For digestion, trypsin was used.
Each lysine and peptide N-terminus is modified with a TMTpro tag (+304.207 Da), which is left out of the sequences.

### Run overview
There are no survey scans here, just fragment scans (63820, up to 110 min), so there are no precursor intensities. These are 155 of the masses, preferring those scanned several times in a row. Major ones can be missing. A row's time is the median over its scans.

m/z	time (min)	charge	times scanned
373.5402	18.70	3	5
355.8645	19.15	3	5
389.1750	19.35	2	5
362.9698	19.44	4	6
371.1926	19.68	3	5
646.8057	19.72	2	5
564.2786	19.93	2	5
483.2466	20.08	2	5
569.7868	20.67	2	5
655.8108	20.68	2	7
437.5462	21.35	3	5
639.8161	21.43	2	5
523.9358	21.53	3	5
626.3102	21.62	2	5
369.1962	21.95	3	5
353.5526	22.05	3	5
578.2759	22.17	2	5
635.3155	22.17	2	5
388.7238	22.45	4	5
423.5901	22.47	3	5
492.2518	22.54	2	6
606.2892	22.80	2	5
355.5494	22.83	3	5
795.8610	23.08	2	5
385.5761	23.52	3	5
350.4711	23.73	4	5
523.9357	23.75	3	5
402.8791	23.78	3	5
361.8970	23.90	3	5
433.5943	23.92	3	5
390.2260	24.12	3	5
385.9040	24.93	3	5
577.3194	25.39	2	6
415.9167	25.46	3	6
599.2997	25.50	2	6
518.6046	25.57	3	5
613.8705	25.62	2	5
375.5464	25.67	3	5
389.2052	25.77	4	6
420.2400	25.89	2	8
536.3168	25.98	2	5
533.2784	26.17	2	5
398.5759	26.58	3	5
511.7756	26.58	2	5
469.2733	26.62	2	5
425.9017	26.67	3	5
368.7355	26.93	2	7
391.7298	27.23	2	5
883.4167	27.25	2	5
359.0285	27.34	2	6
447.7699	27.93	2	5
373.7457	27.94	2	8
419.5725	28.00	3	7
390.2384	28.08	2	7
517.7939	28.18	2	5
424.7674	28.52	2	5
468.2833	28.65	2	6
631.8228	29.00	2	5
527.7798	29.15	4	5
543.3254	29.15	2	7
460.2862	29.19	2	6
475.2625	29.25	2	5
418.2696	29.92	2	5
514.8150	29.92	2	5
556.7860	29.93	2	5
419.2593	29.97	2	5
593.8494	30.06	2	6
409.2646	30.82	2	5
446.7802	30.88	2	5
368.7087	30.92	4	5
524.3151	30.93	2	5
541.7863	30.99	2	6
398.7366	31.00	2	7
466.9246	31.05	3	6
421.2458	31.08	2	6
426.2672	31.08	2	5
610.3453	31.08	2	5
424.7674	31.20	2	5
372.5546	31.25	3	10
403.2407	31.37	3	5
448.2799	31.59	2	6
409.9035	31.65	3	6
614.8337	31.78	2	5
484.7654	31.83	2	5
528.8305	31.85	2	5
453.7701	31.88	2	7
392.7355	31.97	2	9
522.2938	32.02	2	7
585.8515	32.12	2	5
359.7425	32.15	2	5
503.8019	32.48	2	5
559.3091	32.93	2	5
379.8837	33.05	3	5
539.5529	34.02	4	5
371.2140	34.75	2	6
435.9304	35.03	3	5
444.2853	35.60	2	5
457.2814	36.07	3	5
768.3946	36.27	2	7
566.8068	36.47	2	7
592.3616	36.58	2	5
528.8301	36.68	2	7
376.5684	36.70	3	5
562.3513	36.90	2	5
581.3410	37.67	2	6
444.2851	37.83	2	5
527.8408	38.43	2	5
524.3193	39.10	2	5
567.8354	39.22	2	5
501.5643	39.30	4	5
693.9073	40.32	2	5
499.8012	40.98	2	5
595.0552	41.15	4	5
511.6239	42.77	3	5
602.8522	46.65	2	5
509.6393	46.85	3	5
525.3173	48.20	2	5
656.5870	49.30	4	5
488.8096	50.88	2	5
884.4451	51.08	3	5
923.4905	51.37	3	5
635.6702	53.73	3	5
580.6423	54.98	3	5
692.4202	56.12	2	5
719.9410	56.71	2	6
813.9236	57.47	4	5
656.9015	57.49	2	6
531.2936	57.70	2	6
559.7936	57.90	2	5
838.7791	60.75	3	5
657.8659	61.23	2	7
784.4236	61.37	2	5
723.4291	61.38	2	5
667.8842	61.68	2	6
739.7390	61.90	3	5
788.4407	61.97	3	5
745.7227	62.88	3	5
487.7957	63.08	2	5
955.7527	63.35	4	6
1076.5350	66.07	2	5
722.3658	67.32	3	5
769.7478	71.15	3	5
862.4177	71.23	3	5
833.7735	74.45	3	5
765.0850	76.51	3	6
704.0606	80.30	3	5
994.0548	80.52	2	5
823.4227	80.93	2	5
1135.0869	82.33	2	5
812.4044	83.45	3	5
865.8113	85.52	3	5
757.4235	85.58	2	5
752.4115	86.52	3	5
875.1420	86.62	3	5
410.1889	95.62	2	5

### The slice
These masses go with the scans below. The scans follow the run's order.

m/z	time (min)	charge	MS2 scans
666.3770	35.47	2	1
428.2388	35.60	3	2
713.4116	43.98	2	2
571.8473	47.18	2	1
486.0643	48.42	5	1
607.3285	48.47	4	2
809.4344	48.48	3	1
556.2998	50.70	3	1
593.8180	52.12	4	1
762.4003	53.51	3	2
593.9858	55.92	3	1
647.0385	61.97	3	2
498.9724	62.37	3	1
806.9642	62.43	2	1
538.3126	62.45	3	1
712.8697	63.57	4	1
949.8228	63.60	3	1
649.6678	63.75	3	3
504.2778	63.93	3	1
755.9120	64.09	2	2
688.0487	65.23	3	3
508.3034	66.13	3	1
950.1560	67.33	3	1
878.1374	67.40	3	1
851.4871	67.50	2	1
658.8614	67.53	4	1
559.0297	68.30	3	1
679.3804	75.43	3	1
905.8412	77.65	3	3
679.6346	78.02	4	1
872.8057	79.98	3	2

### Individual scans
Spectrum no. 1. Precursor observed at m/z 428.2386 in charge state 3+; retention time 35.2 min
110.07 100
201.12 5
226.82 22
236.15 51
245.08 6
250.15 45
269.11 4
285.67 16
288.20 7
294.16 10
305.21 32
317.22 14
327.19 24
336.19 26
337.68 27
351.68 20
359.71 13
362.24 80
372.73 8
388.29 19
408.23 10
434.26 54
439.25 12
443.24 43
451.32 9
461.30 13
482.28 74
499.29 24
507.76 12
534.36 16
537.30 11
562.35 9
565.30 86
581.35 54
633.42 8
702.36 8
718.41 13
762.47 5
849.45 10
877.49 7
Interpretation: EMHVGHLR
Confidence: 98%
Assigned peaks: 110.07 [immonium H], 269.11 [internal-MH], 288.20 [y2], 294.16 [internal-HVG], 305.21 [whole tag], 351.68 [b3²⁺], 359.71 [y6²⁺], 408.23 [y3-NH3], 434.26 [b1], 482.28 [y4], 537.30 [a2], 565.30 [b2], 581.35 [y5], 702.36 [b3], 718.41 [y6], 849.45 [y7]

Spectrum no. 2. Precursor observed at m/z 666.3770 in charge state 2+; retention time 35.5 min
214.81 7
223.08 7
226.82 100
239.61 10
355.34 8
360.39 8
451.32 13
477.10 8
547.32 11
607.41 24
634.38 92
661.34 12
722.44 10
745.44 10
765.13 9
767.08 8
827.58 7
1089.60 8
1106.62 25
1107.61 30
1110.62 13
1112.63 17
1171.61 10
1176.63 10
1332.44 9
Interpretation: none found

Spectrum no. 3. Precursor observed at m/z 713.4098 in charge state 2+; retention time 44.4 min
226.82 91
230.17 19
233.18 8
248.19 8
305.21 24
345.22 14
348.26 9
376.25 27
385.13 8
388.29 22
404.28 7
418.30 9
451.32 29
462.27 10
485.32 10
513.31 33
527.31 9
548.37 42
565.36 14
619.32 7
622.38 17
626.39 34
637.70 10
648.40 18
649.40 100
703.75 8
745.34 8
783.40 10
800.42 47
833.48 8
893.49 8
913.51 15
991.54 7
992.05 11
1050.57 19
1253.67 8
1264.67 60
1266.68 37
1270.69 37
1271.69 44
Interpretation: AHLPQTEGLR
Confidence: 90%
Assigned peaks: 305.21 [whole tag], 345.22 [y3], 348.26 [a1], 376.25 [b1], 485.32 [a2], 513.31 [b2], 626.39 [b3], 783.40 [y7-NH3], 800.42 [y7], 913.51 [y8], 1050.57 [y9]

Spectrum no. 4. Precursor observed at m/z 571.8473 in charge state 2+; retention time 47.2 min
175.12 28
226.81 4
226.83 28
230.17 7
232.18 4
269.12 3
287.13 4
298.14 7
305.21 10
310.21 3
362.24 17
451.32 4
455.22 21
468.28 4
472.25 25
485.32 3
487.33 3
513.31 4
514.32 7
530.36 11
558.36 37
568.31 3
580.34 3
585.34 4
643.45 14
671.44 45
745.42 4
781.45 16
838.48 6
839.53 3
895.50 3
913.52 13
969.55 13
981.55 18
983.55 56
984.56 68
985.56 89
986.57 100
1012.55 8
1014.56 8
Interpretation: GPVIPAER
Confidence: 99%
Assigned peaks: 175.12 [y1], 287.13 [y2-NH3], 298.14 [internal-PAE], 305.21 [whole tag], 310.21 [internal-PVI], 362.24 [b1], 455.22 [y4-NH3], 472.25 [y4], 530.36 [a3], 558.36 [b3], 568.31 [y5-NH3], 585.34 [y5], 643.45 [a4], 671.44 [b4], 781.45 [y7], 839.53 [b6]

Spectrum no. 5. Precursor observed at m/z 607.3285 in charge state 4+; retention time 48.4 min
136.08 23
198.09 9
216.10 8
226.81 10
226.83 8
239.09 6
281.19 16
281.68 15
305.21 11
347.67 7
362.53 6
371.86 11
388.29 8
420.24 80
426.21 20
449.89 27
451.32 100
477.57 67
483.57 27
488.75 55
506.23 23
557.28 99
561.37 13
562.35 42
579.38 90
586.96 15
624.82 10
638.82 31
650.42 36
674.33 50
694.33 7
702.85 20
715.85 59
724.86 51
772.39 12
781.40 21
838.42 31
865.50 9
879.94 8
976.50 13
Interpretation: DLRDGDHYATLNTAQK
Confidence: 99%
Assigned peaks: 136.08 [immonium Y], 198.09 [internal-NT-H2O], 216.10 [internal-NT], 281.68 [y2-NH3²⁺], 305.21 [whole tag], 371.86 [b7³⁺], 420.24 [b1], 426.21 [b8³⁺], 449.89 [b9³⁺], 451.32 [y1], 483.57 [b10³⁺], 488.75 [b6²⁺], 557.28 [b7²⁺], 561.37 [y2-H2O], 562.35 [y2-NH3], 579.38 [y2], 638.82 [b8²⁺], 650.42 [y3], 674.33 [b9²⁺], 715.85 [b10-H2O²⁺], 724.86 [b10²⁺], 772.39 [b11-H2O²⁺], 781.40 [b11²⁺], 838.42 [b12²⁺], 865.50 [y5], 879.94 [b13-H2O²⁺], 976.50 [b6]

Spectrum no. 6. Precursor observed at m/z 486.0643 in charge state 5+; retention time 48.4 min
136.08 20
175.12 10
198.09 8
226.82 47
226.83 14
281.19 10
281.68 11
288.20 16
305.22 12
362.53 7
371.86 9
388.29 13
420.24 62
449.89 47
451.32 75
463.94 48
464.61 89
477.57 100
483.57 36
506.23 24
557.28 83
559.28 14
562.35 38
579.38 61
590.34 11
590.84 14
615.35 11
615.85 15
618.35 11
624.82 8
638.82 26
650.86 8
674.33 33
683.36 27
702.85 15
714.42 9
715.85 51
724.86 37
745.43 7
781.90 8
The same neutral mass as scan 5, in a different charge state and at about the same time. The peaks in common include scan 5's b7³⁺, b8²⁺, b9²⁺, b9³⁺, b10²⁺, b10³⁺, y1 and y2.
Interpretation: DLRDGDHYATLNTAQK
Confidence: 99%
Assigned peaks: 136.08 [immonium Y], 281.68 [y2-NH3²⁺], 305.22 [whole tag], 371.86 [b7³⁺], 420.24 [b1], 449.89 [b9³⁺], 451.32 [y1], 483.57 [b10³⁺], 557.28 [b7²⁺], 559.28 [b12³⁺], 562.35 [y2-NH3], 579.38 [y2], 638.82 [b8²⁺], 674.33 [b9²⁺], 715.85 [b10-H2O²⁺], 724.86 [b10²⁺]

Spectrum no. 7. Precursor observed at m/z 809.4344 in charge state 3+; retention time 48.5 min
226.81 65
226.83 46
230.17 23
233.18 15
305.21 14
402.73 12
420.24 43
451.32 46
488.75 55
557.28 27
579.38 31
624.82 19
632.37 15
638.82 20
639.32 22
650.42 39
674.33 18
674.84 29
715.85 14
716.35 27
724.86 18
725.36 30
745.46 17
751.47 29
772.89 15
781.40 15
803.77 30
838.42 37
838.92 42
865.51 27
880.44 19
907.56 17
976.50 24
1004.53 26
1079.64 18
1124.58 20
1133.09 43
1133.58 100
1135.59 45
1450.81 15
Same neutral mass as scan 5, at another charge and at about the same time. Shared peaks include that scan's b9²⁺, b10²⁺, b11²⁺, b12²⁺, y1, y2, y3 and y5.
Interpretation: DLRDGDHYATLNTAQK
Confidence: 99%
Assigned peaks: 305.21 [whole tag], 402.73 [b4²⁺], 420.24 [b1], 451.32 [y1], 488.75 [b6²⁺], 557.28 [b7²⁺], 579.38 [y2], 638.82 [b8²⁺], 639.32 [b8²⁺+i], 650.42 [y3], 674.33 [b9²⁺], 674.84 [b9²⁺+i], 715.85 [b10-H2O²⁺], 724.86 [b10²⁺], 725.36 [b10²⁺+i], 751.47 [y4], 772.89 [b11-NH3²⁺], 781.40 [b11²⁺], 838.42 [b12²⁺], 838.92 [b12²⁺+i], 865.51 [y5], 880.44 [b13-NH3²⁺], 976.50 [b6], 1079.64 [y7], 1450.81 [y10]

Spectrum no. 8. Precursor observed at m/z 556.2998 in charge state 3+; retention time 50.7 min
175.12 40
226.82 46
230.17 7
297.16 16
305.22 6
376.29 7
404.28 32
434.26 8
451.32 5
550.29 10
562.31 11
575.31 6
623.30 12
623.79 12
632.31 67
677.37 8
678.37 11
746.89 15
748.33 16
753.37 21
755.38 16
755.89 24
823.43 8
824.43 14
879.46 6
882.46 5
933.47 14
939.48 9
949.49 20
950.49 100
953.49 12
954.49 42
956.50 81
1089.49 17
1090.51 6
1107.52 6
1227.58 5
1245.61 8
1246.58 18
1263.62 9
Interpretation: VPSGGSLGDRFDR
Confidence: 55%
Assigned peaks: 175.12 [y1], 297.16 [y4²⁺], 305.22 [whole tag], 376.29 [a1], 404.28 [b1], 550.29 [prec-H2O³⁺], 575.31 [y4-H2O], 623.30 [y12-H2O²⁺], 623.79 [y12-NH3²⁺], 632.31 [y12²⁺], 746.89 [b12²⁺], 748.33 [y6-NH3], 1246.58 [y12-NH3], 1263.62 [y12]

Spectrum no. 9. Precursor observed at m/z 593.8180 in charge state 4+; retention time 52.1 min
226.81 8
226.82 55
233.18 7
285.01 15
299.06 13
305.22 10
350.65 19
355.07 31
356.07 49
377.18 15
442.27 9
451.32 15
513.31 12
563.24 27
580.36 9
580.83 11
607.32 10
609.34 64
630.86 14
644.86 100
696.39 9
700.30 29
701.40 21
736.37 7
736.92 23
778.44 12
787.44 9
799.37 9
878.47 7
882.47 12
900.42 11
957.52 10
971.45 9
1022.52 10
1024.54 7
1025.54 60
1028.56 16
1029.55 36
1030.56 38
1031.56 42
Interpretation: RIEAVTGEGAIATVHADSDR
Confidence: 90%
Assigned peaks: 305.22 [whole tag], 350.65 [y6²⁺], 377.18 [y3], 563.24 [y5], 580.83 [b8²⁺], 609.34 [b9²⁺], 644.86 [b10²⁺], 700.30 [y6], 701.40 [b11²⁺], 736.92 [b12²⁺], 778.44 [b13-H2O²⁺], 787.44 [b13²⁺], 799.37 [y7], 900.42 [y8], 971.45 [y9]

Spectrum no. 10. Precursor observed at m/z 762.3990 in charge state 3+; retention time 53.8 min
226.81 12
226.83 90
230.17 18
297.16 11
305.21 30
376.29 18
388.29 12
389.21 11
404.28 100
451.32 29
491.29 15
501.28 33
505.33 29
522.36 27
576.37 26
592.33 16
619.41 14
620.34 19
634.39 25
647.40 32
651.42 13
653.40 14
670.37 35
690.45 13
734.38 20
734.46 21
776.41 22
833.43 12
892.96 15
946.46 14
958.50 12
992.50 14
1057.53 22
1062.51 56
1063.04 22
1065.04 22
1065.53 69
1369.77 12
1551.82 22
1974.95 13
Interpretation: WENPDNYEKPQTR
Confidence: 90%
Assigned peaks: 305.21 [whole tag], 491.29 [b1], 501.28 [y4], 620.34 [b2], 670.37 [y8²⁺], 734.38 [b3], 776.41 [y10²⁺], 833.43 [y11²⁺], 892.96 [b9²⁺], 946.46 [b5], 1551.82 [y10]

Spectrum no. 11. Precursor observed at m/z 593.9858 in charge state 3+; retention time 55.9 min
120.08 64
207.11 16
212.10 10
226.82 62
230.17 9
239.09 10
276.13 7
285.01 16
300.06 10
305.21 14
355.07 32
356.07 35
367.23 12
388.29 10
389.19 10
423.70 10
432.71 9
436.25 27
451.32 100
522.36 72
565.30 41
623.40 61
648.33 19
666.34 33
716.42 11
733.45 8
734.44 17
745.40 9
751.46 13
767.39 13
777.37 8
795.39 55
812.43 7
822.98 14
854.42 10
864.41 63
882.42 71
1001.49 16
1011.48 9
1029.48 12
Interpretation: METESFQTAK
Confidence: 99%
Assigned peaks: 120.08 [immonium F], 276.13 [internal-FQ], 305.21 [whole tag], 367.23 [y4-H2O²⁺], 436.25 [b1], 451.32 [y1], 522.36 [y2], 565.30 [b2], 623.40 [y3], 648.33 [b3-H2O], 666.34 [b3], 733.45 [y4-H2O], 734.44 [y4-NH3], 751.46 [y4], 767.39 [a4], 777.37 [b4-H2O], 795.39 [b4], 854.42 [a5], 864.41 [b5-H2O], 882.42 [b5], 1001.49 [a6], 1011.48 [b6-H2O], 1029.48 [b6]

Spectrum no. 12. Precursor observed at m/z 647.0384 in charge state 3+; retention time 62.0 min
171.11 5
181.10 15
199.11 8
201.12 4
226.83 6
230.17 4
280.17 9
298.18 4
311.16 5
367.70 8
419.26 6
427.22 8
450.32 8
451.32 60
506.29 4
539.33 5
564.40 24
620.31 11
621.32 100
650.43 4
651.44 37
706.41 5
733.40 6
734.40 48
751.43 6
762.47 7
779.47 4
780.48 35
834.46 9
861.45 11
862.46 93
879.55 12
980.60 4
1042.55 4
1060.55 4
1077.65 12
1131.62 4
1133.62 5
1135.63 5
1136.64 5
Interpretation: NSDIQPTVESLK
Confidence: 99%
Assigned peaks: 171.11 [internal-PT-CO], 181.10 [internal-PT-H2O], 199.11 [internal-PT], 201.12 [internal-TV], 280.17 [internal-PTV-H2O], 298.18 [internal-PTV], 419.26 [b1], 427.22 [internal-PTVE], 451.32 [y1], 506.29 [b2], 539.33 [y7²⁺], 564.40 [y2], 621.32 [b3], 651.44 [y3], 706.41 [a4], 734.40 [b4], 762.47 [y4-H2O], 780.48 [y4], 834.46 [a5], 862.46 [b5], 879.55 [y5], 980.60 [y6], 1042.55 [b7-H2O], 1060.55 [b7], 1077.65 [y7]

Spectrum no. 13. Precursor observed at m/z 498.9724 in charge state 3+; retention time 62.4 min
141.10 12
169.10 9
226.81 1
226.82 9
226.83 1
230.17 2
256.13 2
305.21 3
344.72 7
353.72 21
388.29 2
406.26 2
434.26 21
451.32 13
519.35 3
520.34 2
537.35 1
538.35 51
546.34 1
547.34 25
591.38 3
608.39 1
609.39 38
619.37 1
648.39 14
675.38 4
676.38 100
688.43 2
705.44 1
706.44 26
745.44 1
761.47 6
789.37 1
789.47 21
Interpretation: ELEIPASK
Confidence: 99%
Assigned peaks: 141.10 [internal-PA-CO], 169.10 [internal-PA], 256.13 [internal-PAS], 305.21 [whole tag], 344.72 [y4-H2O²⁺], 353.72 [y4²⁺], 406.26 [a1], 434.26 [b1], 451.32 [y1], 519.35 [a2], 520.34 [y2-H2O], 538.35 [y2], 547.34 [b2], 591.38 [y3-H2O], 609.39 [y3], 648.39 [a3], 676.38 [b3], 688.43 [y4-H2O], 706.44 [y4], 761.47 [a4], 789.47 [b4]

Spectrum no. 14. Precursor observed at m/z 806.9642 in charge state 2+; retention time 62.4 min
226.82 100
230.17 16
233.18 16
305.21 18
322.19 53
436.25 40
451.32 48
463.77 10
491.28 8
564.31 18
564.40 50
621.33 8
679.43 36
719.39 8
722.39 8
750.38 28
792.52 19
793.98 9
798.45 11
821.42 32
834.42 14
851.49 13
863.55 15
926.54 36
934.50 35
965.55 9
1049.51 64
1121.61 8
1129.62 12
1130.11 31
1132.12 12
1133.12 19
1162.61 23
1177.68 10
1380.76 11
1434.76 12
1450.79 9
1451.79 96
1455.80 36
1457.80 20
Interpretation: MQGEAIDIK
Confidence: 99%
Assigned peaks: 305.21 [whole tag], 436.25 [b1], 451.32 [y1], 564.31 [b2], 564.40 [y2], 621.33 [b3], 679.43 [y3], 722.39 [a4], 750.38 [b4], 792.52 [y4], 798.45 [prec-NH3²⁺], 821.42 [b5], 863.55 [y5], 934.50 [b6], 1162.61 [b8], 1177.68 [y8]

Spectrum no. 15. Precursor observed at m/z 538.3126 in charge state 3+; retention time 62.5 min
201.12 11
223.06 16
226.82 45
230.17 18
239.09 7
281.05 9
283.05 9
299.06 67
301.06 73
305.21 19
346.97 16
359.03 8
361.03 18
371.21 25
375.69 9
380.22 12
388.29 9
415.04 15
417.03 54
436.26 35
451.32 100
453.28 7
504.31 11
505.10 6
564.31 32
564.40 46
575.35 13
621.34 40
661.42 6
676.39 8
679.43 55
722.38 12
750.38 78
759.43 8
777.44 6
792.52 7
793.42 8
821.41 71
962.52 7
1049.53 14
The same neutral mass as scan 14, at another charge and at about the same time. Recurring here: that scan's b2, b3, b4, b5, y1, y2, y3 and y4.
Interpretation: MQGEAIDIK
Confidence: 99%
Assigned peaks: 305.21 [whole tag], 436.26 [b1], 451.32 [y1], 564.31 [b2], 564.40 [y2], 621.34 [b3], 661.42 [y3-H2O], 679.43 [y3], 722.38 [a4], 750.38 [b4], 792.52 [y4], 793.42 [a5], 821.41 [b5], 1049.53 [b7]

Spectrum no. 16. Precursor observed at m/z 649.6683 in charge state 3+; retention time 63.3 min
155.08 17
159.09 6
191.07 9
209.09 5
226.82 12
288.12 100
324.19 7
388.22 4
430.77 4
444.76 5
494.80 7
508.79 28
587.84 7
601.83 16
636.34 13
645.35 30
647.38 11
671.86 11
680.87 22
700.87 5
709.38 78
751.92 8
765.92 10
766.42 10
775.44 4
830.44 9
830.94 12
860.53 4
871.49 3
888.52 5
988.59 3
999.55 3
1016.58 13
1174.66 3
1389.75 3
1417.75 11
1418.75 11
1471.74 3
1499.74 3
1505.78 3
Interpretation: RADQIQWSAGIEPGD
Confidence: 99%
Assigned peaks: 155.08 [internal-PG], 159.09 [immonium W], 191.07 [y2], 288.12 [y3], 324.19 [b3²⁺], 388.22 [b4²⁺], 444.76 [b5²⁺], 508.79 [b6²⁺], 601.83 [b7²⁺], 636.34 [b8-H2O²⁺], 645.35 [b8²⁺], 647.38 [b3], 671.86 [b9-H2O²⁺], 680.87 [b9²⁺], 700.87 [b10-NH3²⁺], 709.38 [b10²⁺], 765.92 [b11²⁺], 766.42 [b11²⁺+i], 775.44 [b4], 830.44 [b12²⁺], 830.94 [b12²⁺+i], 860.53 [a5], 871.49 [b5-NH3], 888.52 [b5], 988.59 [a6], 999.55 [b6-NH3], 1016.58 [b6], 1389.75 [a10], 1417.75 [b10], 1418.75 [b10+i]

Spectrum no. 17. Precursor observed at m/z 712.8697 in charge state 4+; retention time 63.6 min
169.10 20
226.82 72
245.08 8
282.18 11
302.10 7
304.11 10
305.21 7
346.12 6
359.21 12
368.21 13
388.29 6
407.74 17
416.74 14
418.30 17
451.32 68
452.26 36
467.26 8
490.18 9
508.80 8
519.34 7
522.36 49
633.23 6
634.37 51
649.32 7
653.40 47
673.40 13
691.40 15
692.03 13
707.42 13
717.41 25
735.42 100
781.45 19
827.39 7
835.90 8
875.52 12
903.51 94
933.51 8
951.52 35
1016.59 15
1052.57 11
Interpretation: LTDTPAIVTTDADEMSTQMAK with an M+1 precursor
Confidence: 99%
Assigned peaks: 169.10 [internal-PA], 245.08 [internal-DE], 282.18 [internal-PAI], 302.10 [internal-DAD], 305.21 [whole tag], 418.30 [b1], 451.32 [y1], 519.34 [b2], 522.36 [y2], 634.37 [b3], 653.40 [y3], 707.42 [a4], 717.41 [b4-H2O], 735.42 [b4], 781.45 [y4], 875.52 [a6], 903.51 [b6], 951.52 [y6-H2O], 1016.59 [b7]

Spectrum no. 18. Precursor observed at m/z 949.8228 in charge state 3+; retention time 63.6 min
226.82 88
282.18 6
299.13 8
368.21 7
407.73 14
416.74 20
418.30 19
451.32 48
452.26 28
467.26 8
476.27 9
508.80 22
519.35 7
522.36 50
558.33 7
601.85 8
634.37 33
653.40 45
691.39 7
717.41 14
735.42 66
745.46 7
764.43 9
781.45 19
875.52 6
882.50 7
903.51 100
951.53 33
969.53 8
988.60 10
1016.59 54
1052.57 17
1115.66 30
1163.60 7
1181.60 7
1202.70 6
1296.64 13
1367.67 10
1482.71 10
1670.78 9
Interpretation: LTDTPAIVTTDADEMSTQMAK
Confidence: 99%
Assigned peaks: 282.18 [internal-PAI], 418.30 [b1], 451.32 [y1], 476.27 [y6-H2O²⁺], 519.35 [b2], 522.36 [y2], 634.37 [b3], 653.40 [y3], 717.41 [b4-H2O], 735.42 [b4], 764.43 [y4-NH3], 781.45 [y4], 875.52 [a6], 882.50 [y5], 903.51 [b6], 951.53 [y6-H2O], 969.53 [y6], 988.60 [a7], 1016.59 [b7], 1115.66 [b8]

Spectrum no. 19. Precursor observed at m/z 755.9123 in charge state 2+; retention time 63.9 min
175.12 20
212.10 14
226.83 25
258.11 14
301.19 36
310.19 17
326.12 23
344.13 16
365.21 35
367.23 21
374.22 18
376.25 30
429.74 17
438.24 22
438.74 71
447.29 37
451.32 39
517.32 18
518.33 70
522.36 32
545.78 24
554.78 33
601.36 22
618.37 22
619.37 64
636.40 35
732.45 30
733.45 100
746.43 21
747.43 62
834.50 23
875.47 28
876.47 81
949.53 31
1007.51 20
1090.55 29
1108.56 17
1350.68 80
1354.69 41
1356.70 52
Interpretation: AAIEYAIANDR
Confidence: 90%
Assigned peaks: 175.12 [y1], 376.25 [b1], 447.29 [b2]

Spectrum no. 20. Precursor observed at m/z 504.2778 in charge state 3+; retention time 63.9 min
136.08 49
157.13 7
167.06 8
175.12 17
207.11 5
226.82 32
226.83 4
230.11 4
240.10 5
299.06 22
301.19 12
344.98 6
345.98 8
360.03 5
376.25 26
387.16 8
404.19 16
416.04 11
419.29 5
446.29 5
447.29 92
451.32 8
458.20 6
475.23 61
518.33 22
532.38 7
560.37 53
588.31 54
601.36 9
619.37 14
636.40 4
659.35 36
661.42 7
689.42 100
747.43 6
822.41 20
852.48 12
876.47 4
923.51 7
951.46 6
Same neutral mass as scan 19, at another charge and at about the same time. The peaks in common include scan 19's b1, b2 and y1.
Interpretation: AAIEYAIANDR
Confidence: 99%
Assigned peaks: 136.08 [immonium Y], 175.12 [y1], 376.25 [b1], 387.16 [y3-NH3], 404.19 [y3], 419.29 [a2], 447.29 [b2], 458.20 [y4-NH3], 475.23 [y4], 532.38 [a3], 560.37 [b3], 588.31 [y5], 659.35 [y6], 661.42 [a4], 689.42 [b4], 822.41 [y7], 852.48 [b5], 923.51 [b6], 951.46 [y8]

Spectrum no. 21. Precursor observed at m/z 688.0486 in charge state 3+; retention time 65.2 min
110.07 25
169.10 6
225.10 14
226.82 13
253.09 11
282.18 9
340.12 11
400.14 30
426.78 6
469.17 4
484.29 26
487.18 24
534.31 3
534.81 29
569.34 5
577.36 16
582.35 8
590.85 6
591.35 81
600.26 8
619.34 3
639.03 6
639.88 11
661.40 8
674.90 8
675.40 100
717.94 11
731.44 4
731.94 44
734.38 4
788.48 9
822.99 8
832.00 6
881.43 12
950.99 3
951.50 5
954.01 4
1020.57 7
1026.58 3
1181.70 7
Interpretation: KDDTIPAIISHDE
Confidence: 99%
Assigned peaks: 110.07 [immonium H], 169.10 [internal-PA], 225.10 [internal-SH], 253.09 [internal-HD], 282.18 [internal-IPA], 340.12 [internal-SHD], 400.14 [y3], 426.78 [b2²⁺], 469.17 [y4-H2O], 484.29 [b3²⁺], 487.18 [y4], 534.81 [b4²⁺], 582.35 [b5-H2O²⁺], 591.35 [b5²⁺], 600.26 [y5], 639.88 [b6²⁺], 675.40 [b7²⁺], 731.94 [b8²⁺], 788.48 [b9²⁺], 822.99 [b10-H2O²⁺], 832.00 [b10²⁺], 881.43 [y8], 1181.70 [b5]

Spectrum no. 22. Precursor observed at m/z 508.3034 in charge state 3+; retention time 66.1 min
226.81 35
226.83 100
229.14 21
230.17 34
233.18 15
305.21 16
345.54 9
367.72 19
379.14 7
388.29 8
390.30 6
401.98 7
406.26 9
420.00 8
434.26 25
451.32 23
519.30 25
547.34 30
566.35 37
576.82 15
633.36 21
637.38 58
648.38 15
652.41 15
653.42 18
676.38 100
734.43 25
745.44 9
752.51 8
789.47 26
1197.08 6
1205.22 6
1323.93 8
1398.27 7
Relative to scan 13, the neutral mass is about 27.99 Da heavier. Shared peaks include that scan's b1, b2, b3, b4 and y1. Moved by the same mass, divided by the ion's charge: scan 13's y2 to 566.35, y3 to 637.38, y4 to 734.43, y4²⁺ to 367.72.
Interpretation: ELEIPAS[+27.9949]K
Confidence: 90%
Assigned peaks: 305.21 [whole tag], 367.72 [y4²⁺], 406.26 [a1], 434.26 [b1], 451.32 [y1], 547.34 [b2], 566.35 [y2], 637.38 [y3], 648.38 [a3], 676.38 [b3], 734.43 [y4], 789.47 [b4]

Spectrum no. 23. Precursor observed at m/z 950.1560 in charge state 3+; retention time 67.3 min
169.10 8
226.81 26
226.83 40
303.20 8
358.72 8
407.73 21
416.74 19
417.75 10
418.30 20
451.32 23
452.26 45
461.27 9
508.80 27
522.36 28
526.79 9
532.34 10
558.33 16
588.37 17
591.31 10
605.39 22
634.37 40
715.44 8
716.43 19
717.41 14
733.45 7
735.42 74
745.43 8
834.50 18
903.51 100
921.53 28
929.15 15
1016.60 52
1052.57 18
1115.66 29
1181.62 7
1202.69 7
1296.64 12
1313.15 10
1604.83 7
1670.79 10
Interpretation: LTDTPAIVTTDADEMSTQMAK with an M+1 precursor
Confidence: 80%
Could also be: LTDTPAIVTTDADEMSTQ[+0.9840]MAK [5%]
Assigned peaks under the best match: 169.10 [internal-PA], 418.30 [b1], 451.32 [y1], 522.36 [y2], 634.37 [b3], 717.41 [b4-H2O], 735.42 [b4], 903.51 [b6], 1016.60 [b7], 1115.66 [b8]

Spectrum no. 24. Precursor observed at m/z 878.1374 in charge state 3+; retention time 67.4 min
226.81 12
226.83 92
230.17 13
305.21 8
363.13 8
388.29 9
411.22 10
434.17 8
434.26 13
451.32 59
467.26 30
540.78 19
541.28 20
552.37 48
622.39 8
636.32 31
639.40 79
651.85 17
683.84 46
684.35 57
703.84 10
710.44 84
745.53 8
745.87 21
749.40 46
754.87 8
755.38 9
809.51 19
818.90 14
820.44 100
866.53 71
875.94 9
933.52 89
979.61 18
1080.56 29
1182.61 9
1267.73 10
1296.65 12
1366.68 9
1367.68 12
Interpretation: ESDLALM[+15.9949]TNAGTEIGVASTK
Confidence: 99%
Assigned peaks: 305.21 [whole tag], 363.13 [internal-M[+15.9949]TN], 434.17 [internal-M[+15.9949]TNA], 434.26 [b1], 451.32 [y1], 552.37 [y2], 636.32 [b3], 639.40 [y3], 710.44 [y4], 749.40 [b4], 809.51 [y5], 820.44 [b5], 866.53 [y6], 933.52 [b6], 979.61 [y7], 1080.56 [b7], 1366.68 [b10], 1367.68 [b10+i]

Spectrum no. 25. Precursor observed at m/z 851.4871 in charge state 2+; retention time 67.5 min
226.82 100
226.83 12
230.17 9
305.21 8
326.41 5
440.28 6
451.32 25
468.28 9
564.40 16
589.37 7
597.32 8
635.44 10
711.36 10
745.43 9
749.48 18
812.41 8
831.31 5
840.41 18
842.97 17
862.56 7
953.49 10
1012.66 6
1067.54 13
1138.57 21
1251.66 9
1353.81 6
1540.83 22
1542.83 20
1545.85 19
Interpretation: YENELNALK
Confidence: 99%
Assigned peaks: 305.21 [whole tag], 440.28 [a1], 451.32 [y1], 468.28 [b1], 564.40 [y2], 597.32 [b2], 635.44 [y3], 711.36 [b3], 749.48 [y4], 812.41 [a4], 840.41 [b4], 842.97 [prec-NH3²⁺], 862.56 [y5], 953.49 [b5], 1067.54 [b6], 1138.57 [b7], 1251.66 [b8]

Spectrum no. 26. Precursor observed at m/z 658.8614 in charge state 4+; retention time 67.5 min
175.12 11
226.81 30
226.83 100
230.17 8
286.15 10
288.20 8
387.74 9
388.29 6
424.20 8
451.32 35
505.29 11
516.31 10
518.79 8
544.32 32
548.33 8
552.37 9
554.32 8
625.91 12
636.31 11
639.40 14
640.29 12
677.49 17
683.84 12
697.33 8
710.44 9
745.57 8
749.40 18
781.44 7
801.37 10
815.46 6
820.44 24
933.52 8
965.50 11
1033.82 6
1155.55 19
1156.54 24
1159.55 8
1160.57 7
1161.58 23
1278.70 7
The same neutral mass as scan 24, at another charge and at about the same time. Recurring here: scan 24's b3, b4, b5, b6, y1, y2, y3 and y4.
Interpretation: ESDLALM[+15.9949]TNAGTEIGVASTK
Confidence: 90%
Assigned peaks: 451.32 [y1], 552.37 [y2], 636.31 [b3], 639.40 [y3], 710.44 [y4], 749.40 [b4], 820.44 [b5], 933.52 [b6]

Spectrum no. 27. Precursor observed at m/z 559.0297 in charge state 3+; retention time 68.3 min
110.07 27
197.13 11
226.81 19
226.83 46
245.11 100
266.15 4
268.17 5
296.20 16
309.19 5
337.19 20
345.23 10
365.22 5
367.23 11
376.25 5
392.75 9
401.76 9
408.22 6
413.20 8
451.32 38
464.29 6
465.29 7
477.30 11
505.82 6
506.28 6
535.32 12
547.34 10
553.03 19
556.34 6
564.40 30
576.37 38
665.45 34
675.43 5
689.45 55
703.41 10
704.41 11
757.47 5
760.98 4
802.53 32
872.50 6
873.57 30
Interpretation: ATVILAHTIK
Confidence: 99%
Assigned peaks: 110.07 [immonium H], 376.25 [b1], 392.75 [y4-H2O²⁺], 401.76 [y4²⁺], 451.32 [y1], 477.30 [b2], 505.82 [b7²⁺], 547.34 [b8-H2O²⁺], 553.03 [prec-H2O³⁺], 556.34 [b8²⁺], 564.40 [y2], 576.37 [b3], 665.45 [y3], 689.45 [b4], 802.53 [b5], 873.57 [b6]

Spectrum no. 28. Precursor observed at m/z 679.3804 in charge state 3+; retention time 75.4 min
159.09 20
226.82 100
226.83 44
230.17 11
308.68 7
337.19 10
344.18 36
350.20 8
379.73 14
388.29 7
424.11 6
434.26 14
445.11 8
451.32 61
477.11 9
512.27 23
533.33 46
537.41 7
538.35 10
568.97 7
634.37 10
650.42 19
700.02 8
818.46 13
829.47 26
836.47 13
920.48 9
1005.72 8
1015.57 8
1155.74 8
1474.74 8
Interpretation: EVPQAWLEEAQK
Confidence: 99%
Assigned peaks: 159.09 [immonium W], 434.26 [b1], 451.32 [y1], 533.33 [b2], 650.42 [y3], 829.47 [b5]

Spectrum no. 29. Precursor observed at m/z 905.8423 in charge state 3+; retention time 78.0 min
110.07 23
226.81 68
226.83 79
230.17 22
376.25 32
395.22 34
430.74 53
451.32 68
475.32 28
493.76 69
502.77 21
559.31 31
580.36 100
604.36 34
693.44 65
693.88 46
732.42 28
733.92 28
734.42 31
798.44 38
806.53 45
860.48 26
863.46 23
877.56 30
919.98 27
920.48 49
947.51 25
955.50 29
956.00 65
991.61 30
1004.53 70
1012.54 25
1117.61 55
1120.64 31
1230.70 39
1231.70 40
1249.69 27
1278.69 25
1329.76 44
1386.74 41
Interpretation: AVEQGASGLLVHEENALIEK
Confidence: 99%
Assigned peaks: 110.07 [immonium H], 376.25 [b1], 451.32 [y1], 475.32 [b2], 580.36 [y2], 604.36 [b3], 693.44 [y3], 693.88 [y9²⁺], 732.42 [b4], 733.92 [b12²⁺], 734.42 [b12²⁺+i], 798.44 [b13²⁺], 806.53 [y4], 860.48 [b6], 877.56 [y5], 919.98 [b15²⁺], 920.48 [b15²⁺+i], 947.51 [b7], 955.50 [b16²⁺], 956.00 [b16²⁺+i], 991.61 [y6], 1004.53 [b8], 1117.61 [b9], 1120.64 [y7], 1230.70 [b10], 1231.70 [b10+i], 1249.69 [y8], 1329.76 [b11], 1386.74 [y9]

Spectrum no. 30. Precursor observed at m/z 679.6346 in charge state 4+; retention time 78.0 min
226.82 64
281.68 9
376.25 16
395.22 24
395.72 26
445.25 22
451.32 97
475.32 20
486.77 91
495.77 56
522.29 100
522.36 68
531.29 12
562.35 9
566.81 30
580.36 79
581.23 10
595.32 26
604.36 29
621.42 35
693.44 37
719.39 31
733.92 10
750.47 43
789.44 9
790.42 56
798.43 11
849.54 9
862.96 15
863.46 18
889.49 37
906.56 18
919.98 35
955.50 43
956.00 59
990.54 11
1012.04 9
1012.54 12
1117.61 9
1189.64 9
The same neutral mass as scan 29, in a different charge state and at about the same time. Recurring here: scan 29's b9, b12²⁺, b13²⁺, b15²⁺, b16²⁺, y1, y2 and y3.
Interpretation: AVEQGASGLLVHEENALIEK
Confidence: 99%
Assigned peaks: 281.68 [y2-H2O²⁺], 376.25 [b1], 451.32 [y1], 475.32 [b2], 562.35 [y2-H2O], 580.36 [y2], 604.36 [b3], 693.44 [y3], 733.92 [b12²⁺], 789.44 [b5], 798.43 [b13²⁺], 862.96 [b14²⁺], 863.46 [b14²⁺+i], 919.98 [b15²⁺], 955.50 [b16²⁺], 956.00 [b16²⁺+i], 1012.04 [b17²⁺], 1012.54 [b17²⁺+i], 1117.61 [b9]
Likely interfering peptide: DIADAVTAAGVEVAK, 3+, precursor 680.06. Ions: 522.36 [y2], 621.42 [y3], 719.39 [b4], 750.47 [y4], 790.42 [b5], 849.54 [y5], 889.49 [b6], 990.54 [b7], 1189.64 [b10]

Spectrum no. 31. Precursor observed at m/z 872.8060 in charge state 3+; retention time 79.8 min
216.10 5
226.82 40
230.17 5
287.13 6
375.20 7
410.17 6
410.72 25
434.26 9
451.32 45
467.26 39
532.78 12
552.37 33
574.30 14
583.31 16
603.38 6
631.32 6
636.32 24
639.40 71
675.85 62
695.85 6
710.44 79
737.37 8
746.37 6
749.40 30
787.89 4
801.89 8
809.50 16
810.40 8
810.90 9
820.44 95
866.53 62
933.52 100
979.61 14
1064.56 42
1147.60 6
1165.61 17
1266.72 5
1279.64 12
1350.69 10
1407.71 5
Against scan 24, this peptide measures about 15.99 Da lighter. The peaks in common include scan 24's b6, y1, y2, y3, y4, y5, y6 and y7. Moved by the same mass: that scan's b7 to 1064.56, b10 to 1350.69.
Interpretation: ESDLALMTNAGTEIGVASTK
Confidence: 99%
Assigned peaks: 216.10 [internal-TN], 287.13 [internal-TNA], 434.26 [b1], 451.32 [y1], 552.37 [y2], 636.32 [b3], 639.40 [y3], 710.44 [y4], 749.40 [b4], 809.50 [y5], 820.44 [b5], 866.53 [y6], 933.52 [b6], 979.61 [y7], 1064.56 [b7], 1147.60 [b8-H2O], 1165.61 [b8], 1266.72 [y10], 1279.64 [b9], 1350.69 [b10], 1407.71 [b11]

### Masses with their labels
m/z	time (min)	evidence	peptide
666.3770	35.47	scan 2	unassigned
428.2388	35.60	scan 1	EMHVGHLR
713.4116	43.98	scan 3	AHLPQTEGLR
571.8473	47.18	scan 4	GPVIPAER
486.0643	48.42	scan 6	DLRDGDHYATLNTAQK
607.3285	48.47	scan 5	DLRDGDHYATLNTAQK
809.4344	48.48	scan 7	DLRDGDHYATLNTAQK
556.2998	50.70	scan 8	VPSGGSLGDRFDR (uncertain)
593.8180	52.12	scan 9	RIEAVTGEGAIATVHADSDR
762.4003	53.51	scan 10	WENPDNYEKPQTR
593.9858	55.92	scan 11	METESFQTAK
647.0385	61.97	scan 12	NSDIQPTVESLK
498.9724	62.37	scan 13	ELEIPASK
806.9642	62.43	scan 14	MQGEAIDIK
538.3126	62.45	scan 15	MQGEAIDIK
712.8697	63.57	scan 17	LTDTPAIVTTDADEMSTQMAK with an M+1 precursor
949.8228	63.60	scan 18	LTDTPAIVTTDADEMSTQMAK
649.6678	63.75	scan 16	RADQIQWSAGIEPGD
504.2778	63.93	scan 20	AAIEYAIANDR
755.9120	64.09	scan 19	AAIEYAIANDR
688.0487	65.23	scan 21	KDDTIPAIISHDE
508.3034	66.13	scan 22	ELEIPAS[+27.9949]K
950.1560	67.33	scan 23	LTDTPAIVTTDADEMSTQMAK with an M+1 precursor (uncertain)
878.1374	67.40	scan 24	ESDLALM[+15.9949]TNAGTEIGVASTK
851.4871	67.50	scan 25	YENELNALK
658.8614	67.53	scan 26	ESDLALM[+15.9949]TNAGTEIGVASTK
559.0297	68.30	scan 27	ATVILAHTIK
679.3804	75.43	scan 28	EVPQAWLEEAQK
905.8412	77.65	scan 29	AVEQGASGLLVHEENALIEK
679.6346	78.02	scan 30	AVEQGASGLLVHEENALIEK
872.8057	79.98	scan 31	ESDLALMTNAGTEIGVASTK